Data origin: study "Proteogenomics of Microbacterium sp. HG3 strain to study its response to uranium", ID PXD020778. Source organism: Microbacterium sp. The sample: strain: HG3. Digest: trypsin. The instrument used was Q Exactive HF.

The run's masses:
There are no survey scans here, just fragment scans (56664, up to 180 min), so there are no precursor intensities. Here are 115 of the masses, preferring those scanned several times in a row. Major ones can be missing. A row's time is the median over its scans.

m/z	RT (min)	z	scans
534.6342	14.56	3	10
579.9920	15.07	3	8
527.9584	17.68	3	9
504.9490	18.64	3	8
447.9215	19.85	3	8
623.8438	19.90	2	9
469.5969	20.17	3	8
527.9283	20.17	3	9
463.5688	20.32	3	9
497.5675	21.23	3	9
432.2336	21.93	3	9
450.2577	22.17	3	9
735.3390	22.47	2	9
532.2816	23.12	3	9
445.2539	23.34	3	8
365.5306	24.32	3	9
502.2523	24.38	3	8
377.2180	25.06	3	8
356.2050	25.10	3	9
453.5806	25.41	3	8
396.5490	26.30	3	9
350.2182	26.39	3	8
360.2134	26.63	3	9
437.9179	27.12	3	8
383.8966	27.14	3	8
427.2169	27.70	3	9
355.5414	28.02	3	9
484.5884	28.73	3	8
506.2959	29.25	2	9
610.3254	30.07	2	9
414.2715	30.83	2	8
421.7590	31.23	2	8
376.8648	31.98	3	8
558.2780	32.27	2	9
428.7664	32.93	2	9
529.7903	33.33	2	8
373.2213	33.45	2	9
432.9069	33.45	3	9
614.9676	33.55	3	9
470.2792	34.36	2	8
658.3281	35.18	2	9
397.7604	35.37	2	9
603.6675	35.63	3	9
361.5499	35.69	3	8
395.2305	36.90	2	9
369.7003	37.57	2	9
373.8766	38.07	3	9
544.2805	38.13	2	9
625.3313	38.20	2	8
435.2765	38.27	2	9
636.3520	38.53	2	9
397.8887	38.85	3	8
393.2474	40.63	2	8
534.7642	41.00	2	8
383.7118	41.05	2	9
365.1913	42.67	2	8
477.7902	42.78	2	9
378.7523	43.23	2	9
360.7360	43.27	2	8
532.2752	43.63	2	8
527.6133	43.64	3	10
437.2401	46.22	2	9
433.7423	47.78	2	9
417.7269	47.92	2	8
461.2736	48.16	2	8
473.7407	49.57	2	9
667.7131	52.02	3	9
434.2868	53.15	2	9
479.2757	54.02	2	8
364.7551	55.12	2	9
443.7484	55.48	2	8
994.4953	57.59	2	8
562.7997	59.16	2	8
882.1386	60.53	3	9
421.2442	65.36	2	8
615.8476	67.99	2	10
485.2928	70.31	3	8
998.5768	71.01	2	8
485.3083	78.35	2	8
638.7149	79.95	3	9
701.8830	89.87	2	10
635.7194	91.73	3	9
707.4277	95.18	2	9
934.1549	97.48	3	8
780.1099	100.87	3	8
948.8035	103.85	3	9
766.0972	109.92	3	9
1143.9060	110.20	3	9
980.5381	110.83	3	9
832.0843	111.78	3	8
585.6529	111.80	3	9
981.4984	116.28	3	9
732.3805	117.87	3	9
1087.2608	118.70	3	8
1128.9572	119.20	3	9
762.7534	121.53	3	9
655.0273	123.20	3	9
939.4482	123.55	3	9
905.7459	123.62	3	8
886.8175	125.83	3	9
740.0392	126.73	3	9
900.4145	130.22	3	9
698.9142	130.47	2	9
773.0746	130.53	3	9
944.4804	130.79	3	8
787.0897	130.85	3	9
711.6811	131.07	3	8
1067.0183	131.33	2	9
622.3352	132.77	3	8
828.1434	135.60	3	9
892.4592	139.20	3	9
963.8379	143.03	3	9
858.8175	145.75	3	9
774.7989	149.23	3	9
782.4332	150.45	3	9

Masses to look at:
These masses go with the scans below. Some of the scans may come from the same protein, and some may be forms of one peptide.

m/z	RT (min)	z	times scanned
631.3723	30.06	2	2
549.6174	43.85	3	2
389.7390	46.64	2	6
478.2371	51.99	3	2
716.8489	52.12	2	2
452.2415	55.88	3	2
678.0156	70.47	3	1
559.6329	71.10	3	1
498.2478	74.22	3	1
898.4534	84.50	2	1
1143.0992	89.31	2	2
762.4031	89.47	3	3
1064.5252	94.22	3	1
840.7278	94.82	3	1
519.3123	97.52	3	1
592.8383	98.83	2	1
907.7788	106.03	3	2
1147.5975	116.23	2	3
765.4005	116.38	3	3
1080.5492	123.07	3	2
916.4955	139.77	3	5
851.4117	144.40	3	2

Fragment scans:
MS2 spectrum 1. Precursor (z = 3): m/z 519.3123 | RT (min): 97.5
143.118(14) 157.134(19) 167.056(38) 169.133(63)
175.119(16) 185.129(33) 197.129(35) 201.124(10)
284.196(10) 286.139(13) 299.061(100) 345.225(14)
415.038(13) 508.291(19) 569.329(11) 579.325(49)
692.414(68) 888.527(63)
Peak labels: 175.119 y1+ +R; 345.225 y3+ +GI; 508.291 y4+ +Y; 579.325 y5+ +A; 692.414 y6+ +I; 888.527 y8+ +PV; 185.129 b2+ +IA; 284.196 b3+ +V; 157.134 a2+; 169.133 int(PV-CO); 197.129 int(PV); 286.139 int(DGI)
Match: IAVVDGIPVIAYGIR
Estimated probability: 99%
Source protein: Thymidine kinase (MLI01_04910, A0A4Y4B1W7, Microbacterium maritypicum)

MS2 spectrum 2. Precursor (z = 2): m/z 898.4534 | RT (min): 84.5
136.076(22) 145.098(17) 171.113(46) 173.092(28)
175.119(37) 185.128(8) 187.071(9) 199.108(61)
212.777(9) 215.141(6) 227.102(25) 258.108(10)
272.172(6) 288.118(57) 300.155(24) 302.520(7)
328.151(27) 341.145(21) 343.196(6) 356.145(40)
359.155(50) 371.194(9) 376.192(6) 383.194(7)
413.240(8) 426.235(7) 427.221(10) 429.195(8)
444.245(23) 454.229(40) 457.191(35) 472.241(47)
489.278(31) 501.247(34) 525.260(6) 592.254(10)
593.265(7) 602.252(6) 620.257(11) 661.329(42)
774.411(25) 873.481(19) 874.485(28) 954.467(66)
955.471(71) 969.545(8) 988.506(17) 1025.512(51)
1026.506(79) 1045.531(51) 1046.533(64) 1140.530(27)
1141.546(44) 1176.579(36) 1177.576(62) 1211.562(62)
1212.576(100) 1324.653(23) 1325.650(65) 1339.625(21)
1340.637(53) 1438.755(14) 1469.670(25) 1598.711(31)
Peak labels: 175.119 y1+ +R; 501.247 y3+ +YY; 954.467 y8+; 1025.512 y9+ +A; 1140.530 y10+ +D; 1211.562 y11+ +A; 1324.653 y12+ +I; 173.092 b2+ +TA; 288.118 b3+ +D; 359.155 b4+ +A; 472.241 b5+ +L; 341.145 b4-H2O+; 454.229 b5-H2O+; 145.098 a2+; 444.245 a5+; 258.108 int(ADA); 300.155 int(DAL); 371.194 int(ADAL); 413.240 int(DALI); 136.076 immonium Y; 955.471 y8+ isotope
Match: TADALIADAPGIADYYR
Estimated probability: 90%
Source protein: DUF1972 domain-containing protein (NMQ05_02745, A0ACD4B720, Microbacterium maritypicum)
Probable second peptide in the scan: TPEEYMGDVIGDLNSR/2 at m/z 898.41, with 199.108 b2+; 328.151 b3+; 376.192 y3+; 457.191 b4+; 489.278 y4+; 620.257 b5+; 661.329 y6+; 774.411 y7+; 873.481 y8+; 988.506 y9+; 1045.531 y10+; 1339.625 y12+

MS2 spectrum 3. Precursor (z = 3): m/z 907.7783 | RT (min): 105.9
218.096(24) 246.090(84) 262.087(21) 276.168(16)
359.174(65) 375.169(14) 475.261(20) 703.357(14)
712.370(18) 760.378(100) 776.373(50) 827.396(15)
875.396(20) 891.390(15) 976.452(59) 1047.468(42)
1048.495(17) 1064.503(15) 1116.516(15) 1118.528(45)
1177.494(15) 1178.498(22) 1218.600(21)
Peak labels: nothing assigned
Match: unassigned
A peptide near this m/z would explain some peaks: NMITGAAQM[Oxidation]DGAILVVAATDGPMAQTR/3 at m/z 907.11, with 246.090 b2+; 276.168 y2+; 359.174 b3+; 475.261 y4+; 703.357 y6+; 760.378 y7+; 976.452 y9+; 1118.528 y11+; 1177.494 b12+

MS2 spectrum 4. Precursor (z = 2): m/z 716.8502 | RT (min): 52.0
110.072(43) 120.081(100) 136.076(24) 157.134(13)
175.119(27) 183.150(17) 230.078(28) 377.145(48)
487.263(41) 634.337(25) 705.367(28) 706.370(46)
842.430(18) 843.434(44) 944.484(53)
Peak labels: 175.119 y1+ +R; 487.263 y5+; 634.337 y6+ +F; 705.367 y7+ +A; 842.430 y8+ +H; 230.078 b2+ +ND; 377.145 b3+ +F; 110.072 immonium H; 120.081 immonium F
Match: NDFLTHAFPGSAR
Estimated probability: 99%
Source protein: Thymidine kinase (MLI01_04910, A0A4Y4B1W7, Microbacterium maritypicum)

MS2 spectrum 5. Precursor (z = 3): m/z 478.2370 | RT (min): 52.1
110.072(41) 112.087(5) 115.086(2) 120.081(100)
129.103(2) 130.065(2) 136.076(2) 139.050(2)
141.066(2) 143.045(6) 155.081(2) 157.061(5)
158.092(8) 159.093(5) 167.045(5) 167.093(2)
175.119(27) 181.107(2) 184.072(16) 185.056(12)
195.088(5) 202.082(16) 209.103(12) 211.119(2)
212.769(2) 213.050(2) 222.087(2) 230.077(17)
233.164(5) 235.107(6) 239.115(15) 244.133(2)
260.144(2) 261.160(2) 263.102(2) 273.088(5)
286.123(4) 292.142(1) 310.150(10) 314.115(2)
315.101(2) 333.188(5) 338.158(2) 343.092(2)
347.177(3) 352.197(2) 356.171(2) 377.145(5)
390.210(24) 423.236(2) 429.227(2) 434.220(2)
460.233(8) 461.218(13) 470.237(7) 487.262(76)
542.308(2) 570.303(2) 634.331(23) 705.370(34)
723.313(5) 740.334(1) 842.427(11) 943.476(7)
The same neutral mass as scan 4, at another charge and at about the same time. The peaks in common include scan 4's b2+, b3+, y1+, y5+, y6+, y7+ and y8+.
Peak labels: 175.119 y1+ +R; 333.188 y3+ +SA; 390.210 y4+ +G; 487.262 y5+ +P; 244.133 y5++; 634.331 y6+ +F; 705.370 y7+ +A; 842.427 y8+ +H; 943.476 y9+ +T; 230.077 b2+ +ND; 377.145 b3+ +F; 158.092 y1-NH3+; 470.237 y5-NH3+; 213.050 b2-NH3+; 202.082 a2+; 155.081 int(PG); 181.107 int(HA-CO); 209.103 int(HA); 211.119 int(TH-CO); 233.164 int(FL-CO); 235.107 int(DF-CO); 239.115 int(TH); 261.160 int(FL); 263.102 int(DF); 292.142 int(THA-H2O); 310.150 int(THA); 352.197 int(LTH); 356.171 int(HAF); 423.236 int(LTHA); 110.072 immonium H; 112.087 immonium R-NH3; 120.081 immonium F
Match: NDFLTHAFPGSAR
Estimated probability: 99%
Source protein: Thymidine kinase (MLI01_04910, A0A4Y4B1W7, Microbacterium maritypicum)

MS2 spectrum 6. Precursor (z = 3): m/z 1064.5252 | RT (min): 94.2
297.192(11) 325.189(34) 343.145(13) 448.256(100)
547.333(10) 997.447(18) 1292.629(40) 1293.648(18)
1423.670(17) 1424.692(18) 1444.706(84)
Peak labels: 448.256 y4+; 547.333 y5+ +V; 1444.706 y13+; 1292.629 b12+; 1423.670 b13+ +M; 325.189 int(PNI); 343.145 int(MPN)
Match: LTKGDEYTVDAVMPNIPDDEQLAEVPFGK
Estimated probability: 60%
Source protein: Cysteine protease (MLI01_16170, A0A4Y4B7M9, Microbacterium maritypicum), if the peptide is right

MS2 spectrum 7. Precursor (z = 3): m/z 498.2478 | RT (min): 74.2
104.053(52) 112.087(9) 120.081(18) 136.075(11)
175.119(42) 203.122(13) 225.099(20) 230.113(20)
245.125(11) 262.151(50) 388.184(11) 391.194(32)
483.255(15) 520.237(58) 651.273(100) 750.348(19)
Peak labels: 175.119 y1+ +R; 262.151 y2+ +S; 391.194 y3+ +E; 520.237 y4+ +E; 651.273 y5+ +M; 750.348 y6+ +V; 230.113 b2+ +TQ; 388.184 b4+ +SA; 245.125 y2-NH3+; 483.255 b5-H2O+; 104.053 immonium M; 112.087 immonium R-NH3
Match: TQSALLEVMEESR
Estimated probability: 99%
Source protein: MoxR-like ATPase (MLI01_16150, A0A4Y4B8H6, Microbacterium maritypicum)

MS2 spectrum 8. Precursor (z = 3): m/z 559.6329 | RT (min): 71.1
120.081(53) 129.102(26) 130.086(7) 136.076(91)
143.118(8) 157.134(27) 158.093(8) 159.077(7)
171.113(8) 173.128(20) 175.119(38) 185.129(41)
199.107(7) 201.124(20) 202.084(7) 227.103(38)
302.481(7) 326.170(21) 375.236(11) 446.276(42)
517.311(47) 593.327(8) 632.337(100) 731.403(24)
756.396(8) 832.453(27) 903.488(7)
Peak labels: 175.119 y1+ +R; 375.236 y3+ +SL; 446.276 y4+ +A; 517.311 y5+ +A; 632.337 y6+ +D; 731.403 y7+ +V; 832.453 y8+ +T; 903.488 y9+ +A; 185.129 b2+ +LA; 158.093 y1-NH3+; 593.327 b6-H2O+; 756.396 b7-H2O+; 157.134 a2+; 159.077 int(AS); 171.113 int(TP-CO); 173.128 int(TV-CO); 199.107 int(TP); 201.124 int(TV); 227.103 int(PE); 326.170 int(PEV); 136.076 immonium Y
Match: LATPEVYATVDAASLR
Estimated probability: 99%

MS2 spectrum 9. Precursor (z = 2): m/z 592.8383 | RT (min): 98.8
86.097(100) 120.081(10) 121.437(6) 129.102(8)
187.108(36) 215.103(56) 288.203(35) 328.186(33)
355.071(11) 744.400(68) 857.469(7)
Peak labels: 288.203 y2+ +IR; 744.400 y6+; 215.103 b2+ +DV; 328.186 b3+ +I; 187.108 a2+; 86.097 immonium L/I; 120.081 immonium F
Match: DVIIPPFDIR
Estimated probability: 90%
Source protein: Cysteine protease (MLI01_16170, A0A4Y4B7M9, Microbacterium maritypicum)

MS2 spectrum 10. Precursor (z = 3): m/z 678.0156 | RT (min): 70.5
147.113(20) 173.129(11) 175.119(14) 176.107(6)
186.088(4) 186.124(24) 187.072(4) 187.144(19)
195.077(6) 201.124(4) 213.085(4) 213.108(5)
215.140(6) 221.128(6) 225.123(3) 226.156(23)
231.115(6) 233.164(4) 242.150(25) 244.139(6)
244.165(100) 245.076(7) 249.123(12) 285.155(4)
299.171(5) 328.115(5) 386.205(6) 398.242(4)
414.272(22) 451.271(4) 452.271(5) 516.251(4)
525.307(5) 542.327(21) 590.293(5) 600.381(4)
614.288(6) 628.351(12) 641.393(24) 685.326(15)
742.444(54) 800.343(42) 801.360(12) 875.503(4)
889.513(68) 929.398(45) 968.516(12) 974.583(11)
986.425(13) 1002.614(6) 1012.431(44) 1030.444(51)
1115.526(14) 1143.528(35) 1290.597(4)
Peak labels: 147.113 y1+ +K; 244.165 y2+ +P; 414.272 y4+ +GL; 542.327 y5+ +Q; 641.393 y6+ +V; 742.444 y7+ +T; 889.513 y8+ +F; 1002.614 y9+ +L; 614.288 b5+; 685.326 b6+ +A; 800.343 b7+ +D; 929.398 b8+ +E; 1030.444 b9+ +T; 1143.528 b10+ +L; 1290.597 b11+ +F; 226.156 y2-H2O+; 525.307 y5-NH3+; 1012.431 b9-H2O+; 186.124 a2+; 1115.526 a10+; 173.129 int(TV-CO); 186.088 int(QG); 187.072 int(AD); 187.144 int(TL-CO); 201.124 int(TV); 215.140 int(TL); 221.128 int(FT-CO); 231.115 int(FT-H2O); 245.076 int(DE); 249.123 int(FT); 285.155 int(VQG); 299.171 int(QGL); 386.205 int(TVQG); 398.242 int(VQGL)
Match: NVRDEADETLFTVQGLPK
Estimated probability: 99%
Source protein: Cysteine protease (MLI01_16170, A0A4Y4B7M9, Microbacterium maritypicum)

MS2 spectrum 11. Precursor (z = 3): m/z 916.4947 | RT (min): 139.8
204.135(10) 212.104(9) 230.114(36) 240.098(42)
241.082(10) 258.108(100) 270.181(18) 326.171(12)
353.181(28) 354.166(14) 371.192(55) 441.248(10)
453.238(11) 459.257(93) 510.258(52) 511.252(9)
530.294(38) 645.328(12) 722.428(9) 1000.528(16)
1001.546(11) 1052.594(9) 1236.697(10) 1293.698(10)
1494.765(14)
Peak labels: 204.135 y2+ +GK; 459.257 y5+ +PGT; 530.294 y6+ +A; 645.328 y7+ +D; 1000.528 y10+ +LLE; 1293.698 y13+ +GHV; 258.108 b2+ +QE; 371.192 b3+ +I; 441.248 y5-H2O+; 240.098 b2-H2O+; 241.082 b2-NH3+; 353.181 b3-H2O+; 354.166 b3-NH3+; 453.238 b4-NH3+; 510.258 b5-NH3+; 1236.697 b12-H2O+; 230.114 a2+; 270.181 int(IVG)
Match: QEIVGLVLASMLAEGHVLLEDAPGTGK
Estimated probability: 90%
Source protein: MoxR-like ATPase (MLI01_16150, A0A4Y4B8H6, Microbacterium maritypicum)

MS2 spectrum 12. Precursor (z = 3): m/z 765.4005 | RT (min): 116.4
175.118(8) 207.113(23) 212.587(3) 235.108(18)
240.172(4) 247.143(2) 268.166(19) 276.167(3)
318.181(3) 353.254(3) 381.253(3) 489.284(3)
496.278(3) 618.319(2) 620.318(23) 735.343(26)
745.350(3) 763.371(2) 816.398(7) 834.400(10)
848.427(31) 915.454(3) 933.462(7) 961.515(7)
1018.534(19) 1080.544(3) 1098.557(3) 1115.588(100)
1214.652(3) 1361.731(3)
Peak labels: 175.118 y1+ +R; 276.167 y2+ +T; 489.284 y4+ +NV; 620.318 y5+ +M; 735.343 y6+ +D; 848.427 y7+ +L; 961.515 y8+ +I; 1018.534 y9+ +G; 1115.588 y10+ +P; 1214.652 y11+ +V; 1361.731 y12+ +F; 235.108 b2+ +AY; 763.371 b8+; 834.400 b9+ +A; 933.462 b10+ +V; 1080.544 b11+ +F; 1098.557 y10-NH3+; 745.350 b8-H2O+; 816.398 b9-H2O+; 915.454 b10-H2O+; 207.113 a2+; 247.143 int(VF); 268.166 int(PGI); 318.181 int(AVF); 381.253 int(PGIL); 496.278 int(PGILD)
Match: AYLDAGATAVFVPGILDMNVTR
Estimated probability: 99%

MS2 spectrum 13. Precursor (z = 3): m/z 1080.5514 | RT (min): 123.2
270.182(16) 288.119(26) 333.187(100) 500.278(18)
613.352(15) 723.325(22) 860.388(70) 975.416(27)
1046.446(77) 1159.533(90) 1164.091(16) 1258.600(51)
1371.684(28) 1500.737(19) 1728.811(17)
Peak labels: 333.187 y3+ +GTR; 723.325 y7+; 860.388 y8+ +H; 975.416 y9+ +D; 1046.446 y10+ +A; 1159.533 y11+ +I; 1258.600 y12+ +V; 1371.684 y13+ +L; 1500.737 y14+ +E; 1728.811 y16+ +DL; 270.182 b3+ +VIG; 500.278 b5+ +ET; 613.352 b6+ +I; 288.119 int(GET)
Match: VIGETIDSVLAQEGVDLELVIADHSSTDGTR
Estimated probability: 90%

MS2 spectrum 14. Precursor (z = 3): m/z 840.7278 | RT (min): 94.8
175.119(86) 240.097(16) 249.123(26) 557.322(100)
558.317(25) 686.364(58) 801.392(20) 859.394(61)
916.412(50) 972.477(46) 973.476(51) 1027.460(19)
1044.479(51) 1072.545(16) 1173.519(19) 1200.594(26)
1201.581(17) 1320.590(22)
Peak labels: 175.119 y1+ +R; 557.322 y4+ +PWV; 686.364 y5+ +E; 801.392 y6+ +D; 916.412 y7+ +D; 1044.479 y8+ +Q; 1173.519 y9+ +E; 1320.590 y10+ +F; 859.394 b8+; 972.477 b9+ +I; 1200.594 b11+ +VE; 1027.460 y8-NH3+; 973.476 b9+ isotope
Match: TSSLHAFDIVEFEQDDEPWVR
Estimated probability: 99%

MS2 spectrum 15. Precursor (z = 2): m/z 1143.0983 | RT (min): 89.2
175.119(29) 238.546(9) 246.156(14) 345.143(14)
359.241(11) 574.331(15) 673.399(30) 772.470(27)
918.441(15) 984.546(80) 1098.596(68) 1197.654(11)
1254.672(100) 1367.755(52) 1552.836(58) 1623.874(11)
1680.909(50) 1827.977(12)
Peak labels: 175.119 y1+ +R; 246.156 y2+ +A; 359.241 y3+ +I; 574.331 y5+ +SQ; 673.399 y6+ +V; 772.470 y7+ +V; 984.546 y9+ +PD; 1098.596 y10+ +N; 1197.654 y11+ +V; 1254.672 y12+ +G; 1367.755 y13+ +L; 1552.836 y15+ +GQ; 1623.874 y16+ +A; 1680.909 y17+ +G; 1827.977 y18+ +F; 918.441 b10+; 345.143 int(SGEA)
Match: LSGEAFGAGQLGVNPDVVSQIAR
Estimated probability: 99%

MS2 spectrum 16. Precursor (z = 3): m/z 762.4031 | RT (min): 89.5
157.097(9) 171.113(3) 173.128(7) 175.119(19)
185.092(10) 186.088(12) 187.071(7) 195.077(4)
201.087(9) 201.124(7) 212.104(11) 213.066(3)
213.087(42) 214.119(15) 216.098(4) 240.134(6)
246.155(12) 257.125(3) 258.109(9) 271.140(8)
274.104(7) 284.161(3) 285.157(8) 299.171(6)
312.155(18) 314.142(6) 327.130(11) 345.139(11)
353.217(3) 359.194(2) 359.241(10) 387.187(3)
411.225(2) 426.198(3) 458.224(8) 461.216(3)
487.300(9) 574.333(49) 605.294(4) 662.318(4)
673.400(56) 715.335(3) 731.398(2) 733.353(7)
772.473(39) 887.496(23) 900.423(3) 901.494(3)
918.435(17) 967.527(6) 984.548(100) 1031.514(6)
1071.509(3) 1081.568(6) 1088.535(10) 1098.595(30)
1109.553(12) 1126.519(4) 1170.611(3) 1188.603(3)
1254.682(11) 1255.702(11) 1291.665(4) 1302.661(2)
Same neutral mass as scan 15, in a different charge state and at about the same time. The peaks in common include scan 15's y2+, y3+, y5+, y6+, y7+, y9+, y10+ and y12+.
Peak labels: 175.119 y1+ +R; 246.155 y2+ +A; 359.241 y3+ +I; 487.300 y4+ +Q; 574.333 y5+ +S; 673.400 y6+ +V; 772.473 y7+ +V; 887.496 y8+ +D; 984.548 y9+ +P; 1098.595 y10+ +N; 1254.682 y12+ +GV; 201.124 b2+ +LS; 387.187 b4+ +GE; 458.224 b5+ +A; 605.294 b6+ +F; 662.318 b7+ +G; 733.353 b8+ +A; 918.435 b10+ +GQ; 1031.514 b11+ +L; 1088.535 b12+ +G; 967.527 y9-NH3+; 1081.568 y10-NH3+; 240.134 b3-H2O+; 715.335 b8-H2O+; 900.423 b10-H2O+; 1071.509 b12-NH3+; 173.128 a2+; 359.194 a4+; 157.097 int(GV); 171.113 int(LG); 185.092 int(PD-CO); 186.088 int(GQ); 187.071 int(GE); 201.087 int(EA); 212.104 int(NP); 213.087 int(PD); 214.119 int(VN); 216.098 int(SQ); 257.125 int(AGQ); 258.109 int(GEA); 271.140 int(GVN); 274.104 int(SGE); 299.171 int(GQL); 312.155 int(PDV); 327.130 int(NPD); 345.139 int(SGEA); 411.225 int(PDVV); 426.198 int(VNPD)
Match: LSGEAFGAGQLGVNPDVVSQIAR
Estimated probability: 99%

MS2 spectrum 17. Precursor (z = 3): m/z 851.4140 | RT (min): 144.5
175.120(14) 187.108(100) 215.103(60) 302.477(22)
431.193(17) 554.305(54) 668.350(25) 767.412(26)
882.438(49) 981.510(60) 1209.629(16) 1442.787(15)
Peak labels: 175.120 y1+ +R; 554.305 y5+; 668.350 y6+ +N; 767.412 y7+ +V; 882.438 y8+ +D; 981.510 y9+ +V; 1209.629 y11+ +DI; 215.103 b2+ +DV; 431.193 b4-H2O+; 187.108 a2+
Match: DVFSLDEFTAAFDIVDVNPNPAR
Estimated probability: 90%

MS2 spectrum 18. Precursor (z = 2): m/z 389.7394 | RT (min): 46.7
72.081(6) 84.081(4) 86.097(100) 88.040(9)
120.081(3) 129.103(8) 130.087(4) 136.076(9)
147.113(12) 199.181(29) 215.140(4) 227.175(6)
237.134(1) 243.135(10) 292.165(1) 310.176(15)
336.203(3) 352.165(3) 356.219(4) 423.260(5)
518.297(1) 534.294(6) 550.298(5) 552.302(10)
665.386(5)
Peak labels: nothing assigned
Match: none found

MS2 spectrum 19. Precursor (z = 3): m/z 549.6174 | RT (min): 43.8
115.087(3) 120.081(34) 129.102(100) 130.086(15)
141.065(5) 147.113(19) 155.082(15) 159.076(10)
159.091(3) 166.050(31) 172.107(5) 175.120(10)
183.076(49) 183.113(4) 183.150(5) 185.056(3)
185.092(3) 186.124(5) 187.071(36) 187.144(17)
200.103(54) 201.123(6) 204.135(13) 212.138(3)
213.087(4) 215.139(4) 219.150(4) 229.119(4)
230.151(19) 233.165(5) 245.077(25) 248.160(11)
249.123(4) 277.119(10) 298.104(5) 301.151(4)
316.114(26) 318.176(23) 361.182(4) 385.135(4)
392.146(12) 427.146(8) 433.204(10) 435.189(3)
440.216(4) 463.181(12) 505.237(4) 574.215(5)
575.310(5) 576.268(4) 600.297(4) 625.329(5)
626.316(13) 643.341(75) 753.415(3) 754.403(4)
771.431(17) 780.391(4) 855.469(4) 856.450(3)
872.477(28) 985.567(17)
Peak labels: 147.113 y1+ +K; 204.135 y2+ +G; 318.176 y3+ +N; 433.204 y4+ +D; 643.341 y6+ +PL; 771.431 y7+ +K; 872.477 y8+ +T; 985.567 y9+ +L; 200.103 b2+ +AQ; 129.102 y1-H2O+; 130.086 y1-NH3+; 186.124 y2-H2O+; 301.151 y3-NH3+; 625.329 y6-H2O+; 626.316 y6-NH3+; 753.415 y7-H2O+; 754.403 y7-NH3+; 183.076 b2-NH3+; 172.107 a2+; 159.076 int(AD-CO); 187.071 int(AD); 187.144 int(LT-CO); 201.123 int(LD-CO); 212.138 int(TK-H2O); 215.139 int(LT); 229.119 int(LD); 230.151 int(TK); 245.077 int(DE); 249.123 int(EF-CO); 277.119 int(EF); 298.104 int(ADE-H2O); 316.114 int(ADE); 392.146 int(DEF); 440.216 int(PLDN); 463.181 int(ADEF); 120.081 immonium F
Match: AQADEFLTKPLDNGK
Estimated probability: 99%
Source protein: Response regulator (PWF71_04550, A0AAJ6APU4, Microbacterium maritypicum)

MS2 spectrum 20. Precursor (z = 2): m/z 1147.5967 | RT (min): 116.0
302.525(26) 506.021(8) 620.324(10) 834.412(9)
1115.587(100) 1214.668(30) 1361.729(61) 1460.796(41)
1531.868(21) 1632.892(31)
The same neutral mass as scan 12, at another charge and at about the same time. Recurring here: scan 12's b9+, y5+, y10+, y11+ and y12+.
Peak labels: 620.324 y5+; 1115.587 y10+; 1214.668 y11+ +V; 1361.729 y12+ +F; 1460.796 y13+ +V; 1531.868 y14+ +A; 1632.892 y15+ +T; 834.412 b9+
Match: AYLDAGATAVFVPGILDMNVTR
Estimated probability: 90%

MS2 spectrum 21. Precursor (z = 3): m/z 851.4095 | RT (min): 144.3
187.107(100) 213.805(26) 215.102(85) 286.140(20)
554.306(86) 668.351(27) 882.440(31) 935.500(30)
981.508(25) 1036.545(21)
The same precursor as scan 17 and at about the same time. Shared peaks include that scan's b2+, y5+, y6+, y8+ and y9+.
Peak labels: 554.306 y5+; 668.351 y6+ +N; 882.440 y8+ +DV; 981.508 y9+ +V; 215.102 b2+ +DV; 187.107 a2+
Match: DVFSLDEFTAAFDIVDVNPNPAR
Estimated probability: 60%

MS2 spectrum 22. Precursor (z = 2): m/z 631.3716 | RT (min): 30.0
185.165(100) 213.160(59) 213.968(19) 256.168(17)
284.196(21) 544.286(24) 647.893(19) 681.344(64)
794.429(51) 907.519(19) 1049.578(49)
Peak labels: 544.286 y5+; 681.344 y6+ +H; 794.429 y7+ +L; 907.519 y8+ +L; 1049.578 y10+ +AA; 213.160 b2+ +IV; 284.196 b3+ +A; 185.165 a2+; 256.168 int(AAL)
Match: IVAALLHSNAPR
Estimated probability: 99%

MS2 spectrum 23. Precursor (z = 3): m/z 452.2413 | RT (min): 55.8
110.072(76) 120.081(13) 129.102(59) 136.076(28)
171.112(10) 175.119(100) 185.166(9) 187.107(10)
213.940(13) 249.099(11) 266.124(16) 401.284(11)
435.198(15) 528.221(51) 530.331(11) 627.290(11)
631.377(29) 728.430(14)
Peak labels: 175.119 y1+ +R; 401.284 y3+ +LI; 530.331 y4+ +E; 631.377 y5+ +T; 728.430 y6+ +P; 266.124 b2+ +HQ; 528.221 b4+ +FD; 627.290 b5+ +V; 249.099 b2-NH3+; 110.072 immonium H; 120.081 immonium F
Match: HQFDVPTELIR
Estimated probability: 99%
Source protein: DUF1972 domain-containing protein (NMQ05_02745, A0ACD4B720, Microbacterium maritypicum)

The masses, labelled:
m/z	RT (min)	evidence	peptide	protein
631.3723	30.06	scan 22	IVAALLHSNAPR	-
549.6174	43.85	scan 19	AQADEFLTKPLDNGK	Response regulator (A0AAJ6APU4)
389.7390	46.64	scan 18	unknown	-
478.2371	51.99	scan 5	NDFLTHAFPGSAR	Thymidine kinase (A0A4Y4B1W7)
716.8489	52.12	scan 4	NDFLTHAFPGSAR	Thymidine kinase (A0A4Y4B1W7)
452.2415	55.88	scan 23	HQFDVPTELIR	DUF1972 domain-containing protein (A0ACD4B720)
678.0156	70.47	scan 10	NVRDEADETLFTVQGLPK	Cysteine protease (A0A4Y4B7M9)
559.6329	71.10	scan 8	LATPEVYATVDAASLR	-
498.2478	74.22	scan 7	TQSALLEVMEESR	MoxR-like ATPase (A0A4Y4B8H6)
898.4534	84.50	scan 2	TADALIADAPGIADYYR	DUF1972 domain-containing protein (A0ACD4B720)
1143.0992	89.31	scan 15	LSGEAFGAGQLGVNPDVVSQIAR	-
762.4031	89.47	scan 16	LSGEAFGAGQLGVNPDVVSQIAR	-
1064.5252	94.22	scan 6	LTKGDEYTVDAVMPNIPDDEQLAEVPFGK (uncertain)	Cysteine protease (A0A4Y4B7M9), if the peptide is right
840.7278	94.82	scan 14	TSSLHAFDIVEFEQDDEPWVR	-
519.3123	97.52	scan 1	IAVVDGIPVIAYGIR	Thymidine kinase (A0A4Y4B1W7)
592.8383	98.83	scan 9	DVIIPPFDIR	Cysteine protease (A0A4Y4B7M9)
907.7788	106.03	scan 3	unknown	-
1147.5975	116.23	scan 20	AYLDAGATAVFVPGILDMNVTR	-
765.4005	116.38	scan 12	AYLDAGATAVFVPGILDMNVTR	-
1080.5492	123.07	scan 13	VIGETIDSVLAQEGVDLELVIADHSSTDGTR	-
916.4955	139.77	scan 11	QEIVGLVLASMLAEGHVLLEDAPGTGK	MoxR-like ATPase (A0A4Y4B8H6)
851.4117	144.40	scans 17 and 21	DVFSLDEFTAAFDIVDVNPNPAR	-

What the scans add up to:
- Scans 1, 4 and 5: 2 peptides of Thymidine kinase (MLI01_04910, A0A4Y4B1W7, Microbacterium maritypicum). These scans cover residues 117-144 of its 217 residues.
- Scans 2 and 23: 2 peptides of DUF1972 domain-containing protein (NMQ05_02745, A0ACD4B720, Microbacterium maritypicum). These scans cover residues 147-174 of its 398 residues.
- Scans 7 and 11: 2 peptides of MoxR-like ATPase (MLI01_16150, A0A4Y4B8H6, Microbacterium maritypicum). These scans cover residues 30-56 and 122-134 of its 323 residues.
- Scans 9 and 10: 2 peptides of Cysteine protease (MLI01_16170, A0A4Y4B7M9, Microbacterium maritypicum). These scans cover residues 258-267 and 279-296 of its 798 residues. Scan 6 may belong here too.